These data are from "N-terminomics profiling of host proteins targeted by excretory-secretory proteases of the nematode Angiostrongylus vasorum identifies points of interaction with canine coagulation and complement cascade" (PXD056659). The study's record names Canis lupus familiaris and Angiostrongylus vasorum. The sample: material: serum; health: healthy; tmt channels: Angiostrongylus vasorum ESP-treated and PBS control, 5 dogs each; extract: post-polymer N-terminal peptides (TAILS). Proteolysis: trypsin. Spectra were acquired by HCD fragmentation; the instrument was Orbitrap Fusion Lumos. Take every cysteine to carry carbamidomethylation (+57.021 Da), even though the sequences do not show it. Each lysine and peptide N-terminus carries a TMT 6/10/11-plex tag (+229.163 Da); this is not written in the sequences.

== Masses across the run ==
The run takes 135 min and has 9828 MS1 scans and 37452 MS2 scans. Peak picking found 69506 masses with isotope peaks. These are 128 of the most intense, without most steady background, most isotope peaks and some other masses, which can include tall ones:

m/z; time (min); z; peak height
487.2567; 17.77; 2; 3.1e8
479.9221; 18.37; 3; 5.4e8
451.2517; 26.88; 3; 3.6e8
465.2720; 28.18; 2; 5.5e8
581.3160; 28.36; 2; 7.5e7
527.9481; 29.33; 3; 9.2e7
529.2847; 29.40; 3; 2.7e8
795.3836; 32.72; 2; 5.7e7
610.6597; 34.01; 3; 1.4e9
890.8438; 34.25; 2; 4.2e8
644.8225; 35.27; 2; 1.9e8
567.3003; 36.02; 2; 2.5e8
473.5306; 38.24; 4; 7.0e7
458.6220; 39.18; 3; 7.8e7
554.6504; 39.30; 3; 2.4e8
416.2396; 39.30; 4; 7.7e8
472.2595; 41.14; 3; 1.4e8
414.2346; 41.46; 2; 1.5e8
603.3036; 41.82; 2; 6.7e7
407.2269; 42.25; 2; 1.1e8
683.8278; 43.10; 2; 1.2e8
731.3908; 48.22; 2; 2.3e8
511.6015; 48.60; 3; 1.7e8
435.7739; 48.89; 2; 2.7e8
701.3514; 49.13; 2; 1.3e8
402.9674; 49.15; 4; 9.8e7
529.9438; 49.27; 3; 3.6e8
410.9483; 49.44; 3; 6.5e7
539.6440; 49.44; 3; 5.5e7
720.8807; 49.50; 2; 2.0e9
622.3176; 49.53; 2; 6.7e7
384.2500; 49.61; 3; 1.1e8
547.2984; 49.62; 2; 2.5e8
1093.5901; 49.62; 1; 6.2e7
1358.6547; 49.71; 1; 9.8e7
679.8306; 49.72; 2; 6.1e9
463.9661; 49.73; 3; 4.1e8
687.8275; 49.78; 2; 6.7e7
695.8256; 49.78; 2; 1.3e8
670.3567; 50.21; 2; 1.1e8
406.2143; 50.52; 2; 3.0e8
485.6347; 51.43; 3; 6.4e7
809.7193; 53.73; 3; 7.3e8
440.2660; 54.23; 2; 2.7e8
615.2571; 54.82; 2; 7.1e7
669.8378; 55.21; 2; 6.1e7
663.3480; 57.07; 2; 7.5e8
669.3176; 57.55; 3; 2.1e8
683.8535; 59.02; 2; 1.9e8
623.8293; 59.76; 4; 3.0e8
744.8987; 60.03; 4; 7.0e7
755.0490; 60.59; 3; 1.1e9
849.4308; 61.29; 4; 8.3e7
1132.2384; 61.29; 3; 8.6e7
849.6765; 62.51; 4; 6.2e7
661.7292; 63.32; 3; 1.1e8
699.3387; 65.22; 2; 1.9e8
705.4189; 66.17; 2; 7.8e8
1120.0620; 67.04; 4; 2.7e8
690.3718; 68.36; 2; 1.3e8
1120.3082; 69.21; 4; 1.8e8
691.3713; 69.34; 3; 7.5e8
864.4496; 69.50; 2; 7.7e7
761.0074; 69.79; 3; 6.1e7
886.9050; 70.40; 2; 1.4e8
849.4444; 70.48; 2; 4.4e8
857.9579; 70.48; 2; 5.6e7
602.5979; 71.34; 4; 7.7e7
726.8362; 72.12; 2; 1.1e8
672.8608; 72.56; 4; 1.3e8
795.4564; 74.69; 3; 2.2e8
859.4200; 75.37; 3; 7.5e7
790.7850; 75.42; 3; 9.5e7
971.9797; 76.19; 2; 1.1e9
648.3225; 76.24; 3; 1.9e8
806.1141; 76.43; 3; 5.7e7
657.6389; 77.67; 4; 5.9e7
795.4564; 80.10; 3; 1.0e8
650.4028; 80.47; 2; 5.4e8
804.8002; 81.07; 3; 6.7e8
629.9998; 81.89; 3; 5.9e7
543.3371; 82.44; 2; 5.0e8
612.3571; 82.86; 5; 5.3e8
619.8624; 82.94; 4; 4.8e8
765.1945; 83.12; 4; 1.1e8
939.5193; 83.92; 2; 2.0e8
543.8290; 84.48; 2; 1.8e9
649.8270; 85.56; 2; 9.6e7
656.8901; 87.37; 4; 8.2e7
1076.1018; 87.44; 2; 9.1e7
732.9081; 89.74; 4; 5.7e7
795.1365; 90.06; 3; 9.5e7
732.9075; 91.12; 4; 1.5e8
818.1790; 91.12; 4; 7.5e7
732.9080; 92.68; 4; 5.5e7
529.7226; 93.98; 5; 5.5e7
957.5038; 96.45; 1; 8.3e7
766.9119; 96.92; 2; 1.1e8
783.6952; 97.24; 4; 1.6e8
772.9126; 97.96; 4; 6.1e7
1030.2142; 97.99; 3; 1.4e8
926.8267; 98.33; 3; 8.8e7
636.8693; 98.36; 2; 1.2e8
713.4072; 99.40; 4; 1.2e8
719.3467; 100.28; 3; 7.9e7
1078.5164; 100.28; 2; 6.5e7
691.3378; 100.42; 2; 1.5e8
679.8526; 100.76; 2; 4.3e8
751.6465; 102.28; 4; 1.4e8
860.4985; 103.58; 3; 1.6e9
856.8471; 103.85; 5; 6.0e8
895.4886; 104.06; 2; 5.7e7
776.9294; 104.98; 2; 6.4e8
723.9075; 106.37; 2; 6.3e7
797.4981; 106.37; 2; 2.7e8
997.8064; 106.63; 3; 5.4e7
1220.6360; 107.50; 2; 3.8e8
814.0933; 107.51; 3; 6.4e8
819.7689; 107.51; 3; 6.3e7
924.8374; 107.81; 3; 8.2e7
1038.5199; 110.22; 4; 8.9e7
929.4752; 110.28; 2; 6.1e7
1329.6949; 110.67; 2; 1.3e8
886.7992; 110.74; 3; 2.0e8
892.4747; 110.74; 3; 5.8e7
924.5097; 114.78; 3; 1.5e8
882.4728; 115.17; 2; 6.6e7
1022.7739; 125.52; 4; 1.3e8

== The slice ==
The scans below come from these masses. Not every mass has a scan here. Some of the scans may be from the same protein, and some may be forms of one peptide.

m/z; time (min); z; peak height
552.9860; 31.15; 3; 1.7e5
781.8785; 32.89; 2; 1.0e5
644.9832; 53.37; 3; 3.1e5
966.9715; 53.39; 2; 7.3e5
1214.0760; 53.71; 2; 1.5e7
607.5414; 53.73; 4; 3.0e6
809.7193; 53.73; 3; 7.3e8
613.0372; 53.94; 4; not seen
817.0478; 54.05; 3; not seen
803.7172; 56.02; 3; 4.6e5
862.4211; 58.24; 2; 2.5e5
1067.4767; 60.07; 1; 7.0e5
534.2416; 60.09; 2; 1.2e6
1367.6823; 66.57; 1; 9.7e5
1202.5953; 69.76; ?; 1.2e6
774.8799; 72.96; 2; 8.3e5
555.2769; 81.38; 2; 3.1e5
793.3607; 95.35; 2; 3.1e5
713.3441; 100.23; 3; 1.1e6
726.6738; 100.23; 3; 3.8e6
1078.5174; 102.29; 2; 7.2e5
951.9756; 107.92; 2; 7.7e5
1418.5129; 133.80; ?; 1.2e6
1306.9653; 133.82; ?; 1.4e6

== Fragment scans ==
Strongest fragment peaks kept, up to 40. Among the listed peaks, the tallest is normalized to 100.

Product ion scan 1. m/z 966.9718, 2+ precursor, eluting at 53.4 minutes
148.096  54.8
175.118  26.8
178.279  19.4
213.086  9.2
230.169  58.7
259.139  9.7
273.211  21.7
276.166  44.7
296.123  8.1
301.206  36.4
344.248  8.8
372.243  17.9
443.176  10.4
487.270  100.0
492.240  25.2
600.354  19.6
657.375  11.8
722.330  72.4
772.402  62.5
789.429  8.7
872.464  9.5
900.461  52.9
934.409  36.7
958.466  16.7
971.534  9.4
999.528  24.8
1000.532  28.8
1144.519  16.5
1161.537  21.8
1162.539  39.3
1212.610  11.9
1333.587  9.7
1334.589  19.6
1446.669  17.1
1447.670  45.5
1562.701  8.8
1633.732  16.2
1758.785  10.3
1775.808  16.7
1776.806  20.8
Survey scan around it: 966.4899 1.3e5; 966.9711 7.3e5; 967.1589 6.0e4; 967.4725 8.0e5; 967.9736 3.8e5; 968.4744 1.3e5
ID: AADLGDQVPDTESETR
Conf.: confident, 99%
Other candidates: none found
Interpreted peaks: 487.27 [b3], 722.33 [y6], 772.40 [b6], 230.17 [tag ion], 900.46 [b7], 276.17 [y2], 934.41 [y8], 301.21 [b1], 1000.53 [b8+i], 175.12 [y1], 492.24 [y4], 999.53 [b8], 1161.54 [y10], 273.21 [a1], 600.35 [b4], 372.24 [b2], 1446.67 [y13], 1144.52 [y10-NH3], 657.38 [b5], 443.18 [internal-PDTE], 1333.59 [y12], 259.14 [y2-NH3], 872.46 [a7], 971.53 [a8], 213.09 [internal-PD], 344.25 [a2]

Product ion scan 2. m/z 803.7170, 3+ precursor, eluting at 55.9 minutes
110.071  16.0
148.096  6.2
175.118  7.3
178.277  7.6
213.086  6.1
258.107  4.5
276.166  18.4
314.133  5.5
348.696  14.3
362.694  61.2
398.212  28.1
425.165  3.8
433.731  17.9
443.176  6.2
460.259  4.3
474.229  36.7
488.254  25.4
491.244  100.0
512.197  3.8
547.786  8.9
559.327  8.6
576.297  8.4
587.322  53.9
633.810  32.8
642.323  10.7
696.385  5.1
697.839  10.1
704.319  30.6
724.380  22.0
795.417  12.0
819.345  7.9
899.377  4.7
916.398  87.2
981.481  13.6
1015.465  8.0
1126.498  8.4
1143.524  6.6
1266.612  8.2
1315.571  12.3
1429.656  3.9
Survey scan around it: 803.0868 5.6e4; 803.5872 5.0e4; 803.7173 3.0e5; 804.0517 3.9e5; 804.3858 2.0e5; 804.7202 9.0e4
ID: EEVHAADLGDQVPDTES[-18.0106]ETR
Conf.: likely, 65%
Other candidates: EEVHAADLGDQVPDTESE[-18.0106]TR - unlikely, 25%
Localization is not certain.
Interpreted peaks (top candidate): 491.24 [b7²⁺], 916.40 [y8], 362.69 [b4²⁺], 587.32 [b3], 474.23 [y4], 633.81 [b10²⁺], 704.32 [y6], 398.21 [b5²⁺], 488.25 [b2], 724.38 [b4], 276.17 [y2], 433.73 [b6²⁺], 110.07 [immonium H], 981.48 [b7], 1315.57 [y12], 795.42 [b5], 697.84 [b11²⁺], 547.79 [b8²⁺], 559.33 [a3], 576.30 [b9²⁺], 1126.50 [y10-NH3], 1266.61 [b10], 1015.47 [y9], 819.35 [y7], 175.12 [y1], 1143.52 [y10], 443.18 [internal-PDTE], 213.09 [internal-PD], 314.13 [internal-PDT], 696.39 [a4], 899.38 [y8-NH3], 258.11 [internal-AAD], 460.26 [a2], 512.20 [internal-PDTES[-18.0106]]

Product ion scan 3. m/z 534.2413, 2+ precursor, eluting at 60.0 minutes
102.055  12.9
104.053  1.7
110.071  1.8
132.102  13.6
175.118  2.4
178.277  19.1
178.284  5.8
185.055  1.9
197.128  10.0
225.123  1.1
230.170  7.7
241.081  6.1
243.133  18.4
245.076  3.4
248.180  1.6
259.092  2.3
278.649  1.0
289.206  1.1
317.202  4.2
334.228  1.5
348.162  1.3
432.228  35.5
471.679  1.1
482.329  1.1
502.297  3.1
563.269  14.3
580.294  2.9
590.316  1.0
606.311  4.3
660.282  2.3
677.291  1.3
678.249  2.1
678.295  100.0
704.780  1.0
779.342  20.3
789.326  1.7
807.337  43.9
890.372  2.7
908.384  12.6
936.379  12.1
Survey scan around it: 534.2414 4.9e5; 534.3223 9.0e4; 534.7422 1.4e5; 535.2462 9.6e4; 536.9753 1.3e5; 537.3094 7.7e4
ID: SDMDEEL
Conf.: confident, 99%
Other candidates: none found
Interpreted peaks: 678.30 [b4], 807.34 [b5], 432.23 [b2], 779.34 [a5], 243.13 [y2-H2O], 563.27 [b3], 132.10 [y1], 102.06 [immonium E], 908.38 [a6], 936.38 [b6], 230.17 [tag ion], 241.08 [internal-EE-H2O], 317.20 [b1], 245.08 [internal-DE], 259.09 [internal-EE], 660.28 [b4-H2O], 789.33 [b5-H2O], 104.05 [immonium M], 289.21 [a1]

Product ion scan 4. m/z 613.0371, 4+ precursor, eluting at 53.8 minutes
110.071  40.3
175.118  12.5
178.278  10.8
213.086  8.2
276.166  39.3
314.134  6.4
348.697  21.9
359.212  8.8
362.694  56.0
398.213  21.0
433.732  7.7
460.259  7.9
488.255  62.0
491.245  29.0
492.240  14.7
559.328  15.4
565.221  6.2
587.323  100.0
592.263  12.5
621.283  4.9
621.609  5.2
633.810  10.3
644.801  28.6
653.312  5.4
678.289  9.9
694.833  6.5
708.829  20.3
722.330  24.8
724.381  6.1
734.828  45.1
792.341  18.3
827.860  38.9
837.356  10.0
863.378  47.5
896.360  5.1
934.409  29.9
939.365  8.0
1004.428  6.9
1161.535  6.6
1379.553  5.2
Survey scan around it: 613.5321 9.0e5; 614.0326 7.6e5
Against scan 1, this peptide measures about 516.19 Da heavier. The peaks in common include scan 1's y1, y2, y4, y6, y8 and y10.
ID: EEVHAADLGDQVPDTESETR and a sodium ion in place of a proton (+21.982 Da), position not fixed by the fragments
Conf.: probable, 90%
Other candidates: none found
Interpreted peaks: 587.32 [b3], 488.26 [b2], 362.69 [b4²⁺], 863.38 [y16²⁺], 734.83 [y13²⁺], 110.07 [immonium H], 276.17 [y2], 827.86 [y15²⁺], 934.41 [y8], 491.25 [b7²⁺], 644.80 [b10²⁺], 722.33 [y6], 398.21 [b5²⁺], 708.83 [b11²⁺], 792.34 [y14²⁺], 559.33 [a3], 492.24 [y4], 175.12 [y1], 837.36 [y7], 678.29 [y12²⁺], 359.21 [b1], 213.09 [internal-PD], 460.26 [a2], 433.73 [b6²⁺], 1161.54 [y10], 314.13 [internal-PDT], 724.38 [b4], 621.61 [y17³⁺], 621.28 [y5]

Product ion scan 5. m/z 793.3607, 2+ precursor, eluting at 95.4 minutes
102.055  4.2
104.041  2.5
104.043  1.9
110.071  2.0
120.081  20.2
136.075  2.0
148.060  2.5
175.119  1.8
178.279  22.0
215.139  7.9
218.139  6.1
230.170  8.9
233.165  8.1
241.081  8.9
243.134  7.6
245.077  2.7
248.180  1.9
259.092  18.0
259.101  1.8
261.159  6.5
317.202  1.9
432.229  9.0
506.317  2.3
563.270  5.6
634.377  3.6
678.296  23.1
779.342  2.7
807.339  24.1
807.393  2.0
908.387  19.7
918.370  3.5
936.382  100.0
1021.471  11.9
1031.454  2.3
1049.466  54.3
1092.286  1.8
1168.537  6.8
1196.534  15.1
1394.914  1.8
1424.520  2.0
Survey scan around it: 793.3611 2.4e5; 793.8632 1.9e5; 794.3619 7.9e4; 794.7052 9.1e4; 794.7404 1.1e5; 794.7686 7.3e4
Relative to scan 3, this peptide measures about 518.24 Da heavier. Recurring here: scan 3's b1, b2, b3, b4, b5 and b6.
ID: SDMDEELFLEE
Conf.: confident, 99%
Other candidates: none found
Interpreted peaks: 936.38 [b6], 1049.47 [b7], 807.34 [b5], 678.30 [b4], 120.08 [immonium F], 908.39 [a6], 259.09 [y2-H2O], 1196.53 [b8], 1021.47 [a7], 432.23 [b2], 230.17 [tag ion], 233.17 [internal-LF-CO], 215.14 [internal-EL-CO], 243.13 [internal-EL], 1168.54 [a8], 261.16 [internal-LF], 563.27 [b3], 102.06 [immonium E], 918.37 [b6-H2O], 245.08 [internal-DE], 779.34 [a5], 148.06 [y1], 1031.45 [b7-H2O], 317.20 [b1]

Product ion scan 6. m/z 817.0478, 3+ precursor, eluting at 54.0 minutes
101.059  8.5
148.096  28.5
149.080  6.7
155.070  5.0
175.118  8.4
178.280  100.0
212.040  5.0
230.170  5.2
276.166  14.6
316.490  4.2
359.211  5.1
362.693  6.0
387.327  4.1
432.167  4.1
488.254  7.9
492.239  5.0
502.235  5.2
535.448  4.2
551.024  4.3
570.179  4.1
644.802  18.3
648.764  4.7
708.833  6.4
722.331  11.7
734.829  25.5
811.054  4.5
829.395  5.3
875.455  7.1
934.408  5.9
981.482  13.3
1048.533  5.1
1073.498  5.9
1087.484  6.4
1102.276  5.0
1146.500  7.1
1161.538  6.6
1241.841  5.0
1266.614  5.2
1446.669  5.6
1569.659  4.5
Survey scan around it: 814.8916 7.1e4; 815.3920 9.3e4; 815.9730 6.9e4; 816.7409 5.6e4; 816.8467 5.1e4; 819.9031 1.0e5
Same neutral mass as scan 4, at another charge and at about the same time. The peaks in common include that scan's b11²⁺, y1, y2, y4, y6, y8, y10 and y13²⁺.
ID: EEVHAADLGDQVPDTESETR, carrying a sodium ion in place of a proton (+21.982 Da) at an undetermined site
Conf.: probable, 90%
Other candidates: none found
Interpreted peaks: 734.83 [y13²⁺], 644.80 [b10²⁺], 276.17 [y2], 981.48 [b7], 722.33 [y6], 175.12 [y1], 488.25 [b2], 1161.54 [y10], 1087.48 [b18²⁺], 708.83 [b11²⁺], 362.69 [b4²⁺], 934.41 [y8], 230.17 [tag ion], 359.21 [b1], 492.24 [y4]

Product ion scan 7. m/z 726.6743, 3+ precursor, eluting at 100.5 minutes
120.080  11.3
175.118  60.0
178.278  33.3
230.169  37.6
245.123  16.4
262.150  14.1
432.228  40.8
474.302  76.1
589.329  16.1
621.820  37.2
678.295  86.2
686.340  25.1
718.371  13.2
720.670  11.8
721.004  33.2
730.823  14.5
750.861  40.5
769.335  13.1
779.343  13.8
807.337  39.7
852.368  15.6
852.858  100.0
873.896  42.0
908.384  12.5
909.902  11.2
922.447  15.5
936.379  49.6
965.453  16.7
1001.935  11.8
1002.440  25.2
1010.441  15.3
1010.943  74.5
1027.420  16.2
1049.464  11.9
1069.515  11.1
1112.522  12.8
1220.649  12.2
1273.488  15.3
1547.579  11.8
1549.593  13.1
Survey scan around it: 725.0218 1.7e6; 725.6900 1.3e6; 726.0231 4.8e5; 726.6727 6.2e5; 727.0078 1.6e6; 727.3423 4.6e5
ID: not identified

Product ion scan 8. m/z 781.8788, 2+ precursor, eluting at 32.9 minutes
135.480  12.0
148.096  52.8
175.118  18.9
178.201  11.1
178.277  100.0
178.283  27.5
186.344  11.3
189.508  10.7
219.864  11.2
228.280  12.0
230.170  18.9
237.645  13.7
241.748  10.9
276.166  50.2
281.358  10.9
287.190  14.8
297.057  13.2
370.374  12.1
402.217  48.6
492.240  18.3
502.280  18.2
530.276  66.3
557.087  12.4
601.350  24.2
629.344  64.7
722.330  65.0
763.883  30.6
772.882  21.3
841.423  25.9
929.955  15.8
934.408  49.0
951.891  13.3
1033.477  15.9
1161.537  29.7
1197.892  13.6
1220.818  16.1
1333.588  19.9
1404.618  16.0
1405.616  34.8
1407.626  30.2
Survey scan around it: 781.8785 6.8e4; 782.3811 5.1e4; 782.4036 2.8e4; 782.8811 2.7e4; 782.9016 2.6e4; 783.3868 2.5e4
Compared with scan 1, the neutral mass is about 370.19 Da lighter. Recurring here: scan 1's y1, y2, y4, y6, y8 and y10. Shifted by that mass: that scan's b5 to 287.19 (b1 here), b6 to 402.22 (b2 here), b7 to 530.28 (b3 here), b8 to 629.34 (b4 here).
ID: GDQVPDTESETR
Conf.: confident, 99%
Other candidates: none found
Interpreted peaks: 530.28 [b3], 722.33 [y6], 629.34 [b4], 276.17 [y2], 934.41 [y8], 402.22 [b2], 1161.54 [y10], 841.42 [b6], 601.35 [a4], 175.12 [y1], 230.17 [tag ion], 492.24 [y4], 502.28 [a3], 1033.48 [y9], 287.19 [b1]

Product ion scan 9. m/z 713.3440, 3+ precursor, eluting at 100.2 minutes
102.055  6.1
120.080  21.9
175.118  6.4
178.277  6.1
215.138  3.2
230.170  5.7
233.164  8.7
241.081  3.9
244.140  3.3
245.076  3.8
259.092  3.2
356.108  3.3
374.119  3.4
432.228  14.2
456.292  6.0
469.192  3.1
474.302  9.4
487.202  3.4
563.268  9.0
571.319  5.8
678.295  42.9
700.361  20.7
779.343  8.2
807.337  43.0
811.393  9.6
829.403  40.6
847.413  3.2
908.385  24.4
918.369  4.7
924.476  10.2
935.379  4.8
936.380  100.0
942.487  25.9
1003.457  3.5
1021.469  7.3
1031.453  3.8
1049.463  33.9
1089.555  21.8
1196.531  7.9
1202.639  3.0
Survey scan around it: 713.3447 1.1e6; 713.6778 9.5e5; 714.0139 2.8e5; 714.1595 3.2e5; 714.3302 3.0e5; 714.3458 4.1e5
Relative to scan 5, the neutral mass is about 552.30 Da heavier. Shared peaks include scan 5's b2, b3, b4, b5, b6, b7 and b8. Moved by the same mass: that scan's y1 to 700.36 (y6 here).
ID: SDMDEELFLEEDIVS[-18.0106]R
Conf.: likely, 75%
Other candidates: SDMDEELFLEED[-18.0106]IVSR - unlikely, 15%
Localization is not certain.
Interpreted peaks (top candidate): 936.38 [b6], 807.34 [b5], 678.30 [b4], 829.40 [y7], 1049.46 [b7], 942.49 [y8], 908.39 [a6], 120.08 [immonium F], 1089.56 [y9], 700.36 [y6], 432.23 [b2], 924.48 [y8-H2O], 811.39 [y7-H2O], 563.27 [b3], 779.34 [a5], 1196.53 [b8], 1021.47 [a7], 175.12 [y1], 102.06 [immonium E], 456.29 [y4], 571.32 [y5], 230.17 [tag ion], 918.37 [b6-H2O], 241.08 [internal-EE-H2O], 1031.45 [b7-H2O], 245.08 [internal-DE], 487.20 [internal-DEEL], 374.12 [internal-DEE], 244.14 [y2], 356.11 [internal-DEE-H2O], 259.09 [internal-EE], 1202.64 [y10]

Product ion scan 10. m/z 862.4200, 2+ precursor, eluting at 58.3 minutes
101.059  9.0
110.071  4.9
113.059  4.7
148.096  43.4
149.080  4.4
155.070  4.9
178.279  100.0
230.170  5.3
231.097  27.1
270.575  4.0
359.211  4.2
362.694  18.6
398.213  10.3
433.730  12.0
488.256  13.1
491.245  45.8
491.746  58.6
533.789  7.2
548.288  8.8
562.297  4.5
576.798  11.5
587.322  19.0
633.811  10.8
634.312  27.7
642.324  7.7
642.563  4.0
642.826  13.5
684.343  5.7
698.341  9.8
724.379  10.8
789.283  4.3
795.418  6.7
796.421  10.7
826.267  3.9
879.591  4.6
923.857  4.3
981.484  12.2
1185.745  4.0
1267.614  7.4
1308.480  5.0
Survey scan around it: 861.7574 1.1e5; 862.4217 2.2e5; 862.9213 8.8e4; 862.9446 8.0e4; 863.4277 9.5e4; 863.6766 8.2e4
Against scan 4, the neutral mass is about 725.29 Da lighter. Recurring here: scan 4's b1, b2, b3, b4 and b7²⁺.
ID: EEVHAADLGDQVPD
Conf.: confident, 99%
Other candidates: none found
Interpreted peaks: 491.25 [b7²⁺], 231.10 [y2], 587.32 [b3], 488.26 [b2], 981.48 [b7], 724.38 [b4], 633.81 [b10²⁺], 795.42 [b5], 230.17 [tag ion], 110.07 [immonium H], 359.21 [b1]

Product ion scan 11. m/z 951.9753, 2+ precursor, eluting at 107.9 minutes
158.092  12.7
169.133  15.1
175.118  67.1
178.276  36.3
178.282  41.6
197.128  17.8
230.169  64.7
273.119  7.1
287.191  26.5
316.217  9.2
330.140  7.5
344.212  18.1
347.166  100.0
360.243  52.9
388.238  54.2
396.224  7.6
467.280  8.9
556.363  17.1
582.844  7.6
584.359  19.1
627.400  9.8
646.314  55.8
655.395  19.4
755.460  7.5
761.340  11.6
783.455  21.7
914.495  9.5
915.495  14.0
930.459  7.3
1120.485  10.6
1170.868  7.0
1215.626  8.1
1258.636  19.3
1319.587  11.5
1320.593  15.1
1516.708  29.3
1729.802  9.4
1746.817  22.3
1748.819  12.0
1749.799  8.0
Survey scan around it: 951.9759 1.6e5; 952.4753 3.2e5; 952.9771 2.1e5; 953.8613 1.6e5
ID: GTPVAQMVEDAIDGDR
Conf.: confident, 99%
Other candidates: none found
Interpreted peaks: 347.17 [y3], 175.12 [y1], 230.17 [tag ion], 646.31 [y6], 388.24 [b2], 360.24 [a2], 287.19 [b1], 783.46 [b6], 655.40 [b5], 584.36 [b4], 197.13 [internal-PV], 556.36 [a4], 1320.59 [y12+i], 169.13 [internal-PV-CO], 158.09 [y1-NH3], 761.34 [y7], 1319.59 [y12], 1120.49 [y10], 627.40 [a5], 914.50 [b7], 467.28 [b3-H2O], 396.22 [internal-PVAQ], 755.46 [a6], 330.14 [y3-NH3], 273.12 [y2-NH3]

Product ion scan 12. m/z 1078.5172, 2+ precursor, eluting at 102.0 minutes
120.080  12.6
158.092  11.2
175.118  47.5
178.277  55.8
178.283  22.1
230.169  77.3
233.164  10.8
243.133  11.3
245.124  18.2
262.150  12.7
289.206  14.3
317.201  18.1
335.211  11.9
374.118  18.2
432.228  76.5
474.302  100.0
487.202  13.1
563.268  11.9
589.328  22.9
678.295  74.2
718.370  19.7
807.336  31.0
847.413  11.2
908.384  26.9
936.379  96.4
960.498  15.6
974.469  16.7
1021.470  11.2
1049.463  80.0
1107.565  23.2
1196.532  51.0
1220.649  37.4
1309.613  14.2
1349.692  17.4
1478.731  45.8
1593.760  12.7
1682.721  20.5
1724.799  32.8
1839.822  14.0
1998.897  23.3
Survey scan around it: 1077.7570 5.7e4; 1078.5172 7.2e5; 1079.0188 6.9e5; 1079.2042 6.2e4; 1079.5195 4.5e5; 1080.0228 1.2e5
Compared with scan 5, this peptide measures about 570.31 Da heavier. Shared peaks include scan 5's b1, b2, b3, b4, b5, b6, b7 and b8. Shifted by that mass: scan 5's y1 to 718.37 (y6 here).
ID: SDMDEELFLEEDIVSR
Conf.: confident, 99%
Other candidates: none found
Interpreted peaks: 474.30 [y4], 936.38 [b6], 1049.46 [b7], 230.17 [tag ion], 432.23 [b2], 678.30 [b4], 1196.53 [b8], 175.12 [y1], 1478.73 [y12], 1220.65 [y10], 1724.80 [y14], 807.34 [b5], 908.38 [a6], 1107.57 [y9], 589.33 [y5], 1682.72 [b12], 718.37 [y6], 374.12 [internal-DEE], 245.12 [y2-NH3], 317.20 [b1], 1349.69 [y11], 960.50 [y8], 289.21 [a1], 1309.61 [b9], 1839.82 [y15], 487.20 [internal-DEEL], 1593.76 [y13], 262.15 [y2], 120.08 [immonium F], 563.27 [b3], 243.13 [internal-EL], 158.09 [y1-NH3], 847.41 [y7], 1021.47 [a7]

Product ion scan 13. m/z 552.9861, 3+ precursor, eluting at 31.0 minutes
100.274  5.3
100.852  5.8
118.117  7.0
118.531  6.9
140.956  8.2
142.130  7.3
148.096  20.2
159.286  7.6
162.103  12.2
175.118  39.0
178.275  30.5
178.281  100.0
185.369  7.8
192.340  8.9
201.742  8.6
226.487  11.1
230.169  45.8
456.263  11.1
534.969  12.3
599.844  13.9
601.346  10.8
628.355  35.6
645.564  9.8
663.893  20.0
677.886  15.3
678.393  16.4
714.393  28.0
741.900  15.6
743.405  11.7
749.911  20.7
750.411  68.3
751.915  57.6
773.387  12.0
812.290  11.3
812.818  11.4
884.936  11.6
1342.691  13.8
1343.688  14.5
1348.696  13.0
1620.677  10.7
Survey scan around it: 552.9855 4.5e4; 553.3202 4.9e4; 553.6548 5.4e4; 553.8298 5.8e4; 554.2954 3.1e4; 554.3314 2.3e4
ID: PEAKGQEGVQR
Conf.: confident, 99%
Other candidates: none found
Interpreted peaks: 230.17 [tag ion], 175.12 [y1], 628.36 [b8²⁺], 678.39 [b9²⁺+i], 677.89 [b9²⁺], 599.84 [b7²⁺], 773.39 [y7], 456.26 [b2], 601.35 [y9²⁺]

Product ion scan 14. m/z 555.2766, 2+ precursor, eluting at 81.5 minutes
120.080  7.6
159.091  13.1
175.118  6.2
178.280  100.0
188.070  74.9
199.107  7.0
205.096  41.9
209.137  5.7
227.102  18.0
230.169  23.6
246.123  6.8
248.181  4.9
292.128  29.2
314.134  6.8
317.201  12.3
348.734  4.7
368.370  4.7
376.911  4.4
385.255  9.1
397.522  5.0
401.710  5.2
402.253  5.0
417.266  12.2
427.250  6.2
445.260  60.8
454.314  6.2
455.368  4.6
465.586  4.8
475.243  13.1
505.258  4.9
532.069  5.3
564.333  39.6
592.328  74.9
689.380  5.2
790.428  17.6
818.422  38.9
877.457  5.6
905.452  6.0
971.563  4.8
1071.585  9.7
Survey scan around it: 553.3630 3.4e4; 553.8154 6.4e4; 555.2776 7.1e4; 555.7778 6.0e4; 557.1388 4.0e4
ID: SQFPESW
Conf.: confident, 99%
Other candidates: none found
Interpreted peaks: 592.33 [b3], 445.26 [b2], 205.10 [y1], 564.33 [a3], 818.42 [b5], 292.13 [y2], 230.17 [tag ion], 227.10 [internal-PE], 790.43 [a5], 159.09 [immonium W], 317.20 [b1], 417.27 [a2], 120.08 [immonium F], 199.11 [internal-PE-CO], 314.13 [internal-PES], 427.25 [b2-H2O], 905.45 [b6], 877.46 [a6], 689.38 [b4]

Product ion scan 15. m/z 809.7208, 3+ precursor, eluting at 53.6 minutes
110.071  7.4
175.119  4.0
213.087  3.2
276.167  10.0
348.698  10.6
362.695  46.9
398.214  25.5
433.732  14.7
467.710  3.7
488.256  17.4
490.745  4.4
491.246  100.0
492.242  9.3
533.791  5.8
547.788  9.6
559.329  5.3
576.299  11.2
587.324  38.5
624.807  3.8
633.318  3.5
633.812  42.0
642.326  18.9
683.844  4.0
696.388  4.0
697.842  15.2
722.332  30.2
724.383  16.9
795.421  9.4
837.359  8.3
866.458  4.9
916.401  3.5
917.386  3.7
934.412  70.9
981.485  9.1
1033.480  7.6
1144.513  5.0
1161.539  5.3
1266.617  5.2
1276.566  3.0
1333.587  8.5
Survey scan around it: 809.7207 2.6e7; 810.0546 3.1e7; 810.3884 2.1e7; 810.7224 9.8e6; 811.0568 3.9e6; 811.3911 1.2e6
Relative to scan 4, this peptide measures about 21.98 Da lighter. Recurring here: scan 4's b7²⁺, y1, y2, y4, y6, y7, y8 and y10. Moved by the same mass, divided by the ion's charge: scan 4's b10²⁺ to 633.81, b11²⁺ to 697.84.
ID: EEVHAADLGDQVPDTESETR
Conf.: confident, 99%
Other candidates: none found
Interpreted peaks: 491.25 [b7²⁺], 934.41 [y8], 362.70 [b4²⁺], 633.81 [b10²⁺], 587.32 [b3], 722.33 [y6], 398.21 [b5²⁺], 488.26 [b2], 724.38 [b4], 697.84 [b11²⁺], 433.73 [b6²⁺], 576.30 [b9²⁺], 276.17 [y2], 547.79 [b8²⁺], 795.42 [b5], 492.24 [y4], 981.49 [b7], 1333.59 [y12], 837.36 [y7], 1033.48 [y9], 110.07 [immonium H], 559.33 [a3], 1161.54 [y10], 1266.62 [b10], 1144.51 [y10-NH3], 866.46 [b6], 175.12 [y1], 696.39 [a4], 624.81 [b10-H2O²⁺], 917.39 [y8-NH3], 467.71 [y8²⁺], 916.40 [y8-H2O], 213.09 [internal-PD], 1276.57 [y11]

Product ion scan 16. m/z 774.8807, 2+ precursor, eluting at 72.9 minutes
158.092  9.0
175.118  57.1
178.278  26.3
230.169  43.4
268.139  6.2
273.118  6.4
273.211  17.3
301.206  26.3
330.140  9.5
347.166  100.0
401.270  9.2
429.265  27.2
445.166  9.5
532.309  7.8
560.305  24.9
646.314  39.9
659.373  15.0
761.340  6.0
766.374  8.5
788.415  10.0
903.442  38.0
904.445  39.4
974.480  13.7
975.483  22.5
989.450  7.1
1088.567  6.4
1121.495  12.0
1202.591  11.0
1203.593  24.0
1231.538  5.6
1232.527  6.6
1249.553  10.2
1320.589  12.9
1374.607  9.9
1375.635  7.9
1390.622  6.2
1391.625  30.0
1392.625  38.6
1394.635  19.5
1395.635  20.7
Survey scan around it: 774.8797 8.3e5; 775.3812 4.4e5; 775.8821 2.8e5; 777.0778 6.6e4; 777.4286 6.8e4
Compared with scan 11, this peptide measures about 354.19 Da lighter. Shared peaks include that scan's y1, y3, y6 and y7. Shifted by that mass: scan 11's b5 to 301.21 (b1 here), b6 to 429.27 (b2 here), b7 to 560.31 (b3 here).
ID: AQMVEDAIDGDR
Conf.: confident, 99%
Other candidates: none found
Interpreted peaks: 347.17 [y3], 175.12 [y1], 230.17 [tag ion], 646.31 [y6], 904.45 [b6+i], 903.44 [b6], 429.27 [b2], 301.21 [b1], 560.31 [b3], 273.21 [a1], 659.37 [b4], 974.48 [b7], 1202.59 [b9], 788.42 [b5], 330.14 [y3-NH3], 445.17 [y4-NH3], 401.27 [a2], 158.09 [y1-NH3], 532.31 [a3], 989.45 [y9], 273.12 [y2-NH3], 761.34 [y7]

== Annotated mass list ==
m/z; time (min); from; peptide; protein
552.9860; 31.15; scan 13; PEAKGQEGVQR; Complement C3 (A0A8C0NYP3)
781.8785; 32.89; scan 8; GDQVPDTESETR; Complement C3 (A0A8C0NYP3)
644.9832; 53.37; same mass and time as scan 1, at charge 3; AADLGDQVPDTESETR; Complement C3 (A0A8C0NYP3)
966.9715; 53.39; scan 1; AADLGDQVPDTESETR; Complement C3 (A0A8C0NYP3)
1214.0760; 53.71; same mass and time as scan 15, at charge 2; EEVHAADLGDQVPDTESETR; Complement C3 (A0A8C0NYP3)
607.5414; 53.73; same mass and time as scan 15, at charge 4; EEVHAADLGDQVPDTESETR; Complement C3 (A0A8C0NYP3)
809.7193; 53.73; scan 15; EEVHAADLGDQVPDTESETR; Complement C3 (A0A8C0NYP3)
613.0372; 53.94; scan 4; EEVHAADLGDQVPDTESETR with a sodium ion in place of a proton (+21.982 Da); the site is not settled; Complement C3 (A0A8C0NYP3)
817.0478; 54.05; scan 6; EEVHAADLGDQVPDTESETR plus a sodium ion in place of a proton (+21.982 Da), site not determined; Complement C3 (A0A8C0NYP3)
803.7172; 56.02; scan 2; EEVHAADLGDQVPDTES[-18.0106]ETR (site uncertain); Complement C3 (A0A8C0NYP3)
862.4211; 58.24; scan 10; EEVHAADLGDQVPD; Complement C3 (A0A8C0NYP3)
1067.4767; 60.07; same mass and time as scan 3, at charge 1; SDMDEEL; Complement C3 (A0A8C0NYP3)
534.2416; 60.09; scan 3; SDMDEEL; Complement C3 (A0A8C0NYP3)
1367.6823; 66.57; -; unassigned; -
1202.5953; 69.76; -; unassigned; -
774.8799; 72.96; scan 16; AQMVEDAIDGDR; Complement C3 (A0A8C0NYP3)
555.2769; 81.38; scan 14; SQFPESW; Complement C3 (A0A8C0NYP3)
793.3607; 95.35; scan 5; SDMDEELFLEE; Complement C3 (A0A8C0NYP3)
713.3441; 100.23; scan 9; SDMDEELFLEEDIVS[-18.0106]R (site uncertain); Complement C3 (A0A8C0NYP3)
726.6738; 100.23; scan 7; unassigned; -
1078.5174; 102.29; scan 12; SDMDEELFLEEDIVSR; Complement C3 (A0A8C0NYP3)
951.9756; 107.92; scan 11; GTPVAQMVEDAIDGDR; Complement C3 (A0A8C0NYP3)
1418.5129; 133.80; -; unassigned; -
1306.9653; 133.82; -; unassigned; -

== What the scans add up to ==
- Scans 1, 2, 3, 4, 5, 6, 8, 9, 10, 11, 12, 13, 14, 15 and 16: 11 peptides of Complement C3 (C3, A0A8C0NYP3, Canis lupus). These scans cover residues 799-821, 999-1029 and 1034-1049 of its 1713 residues.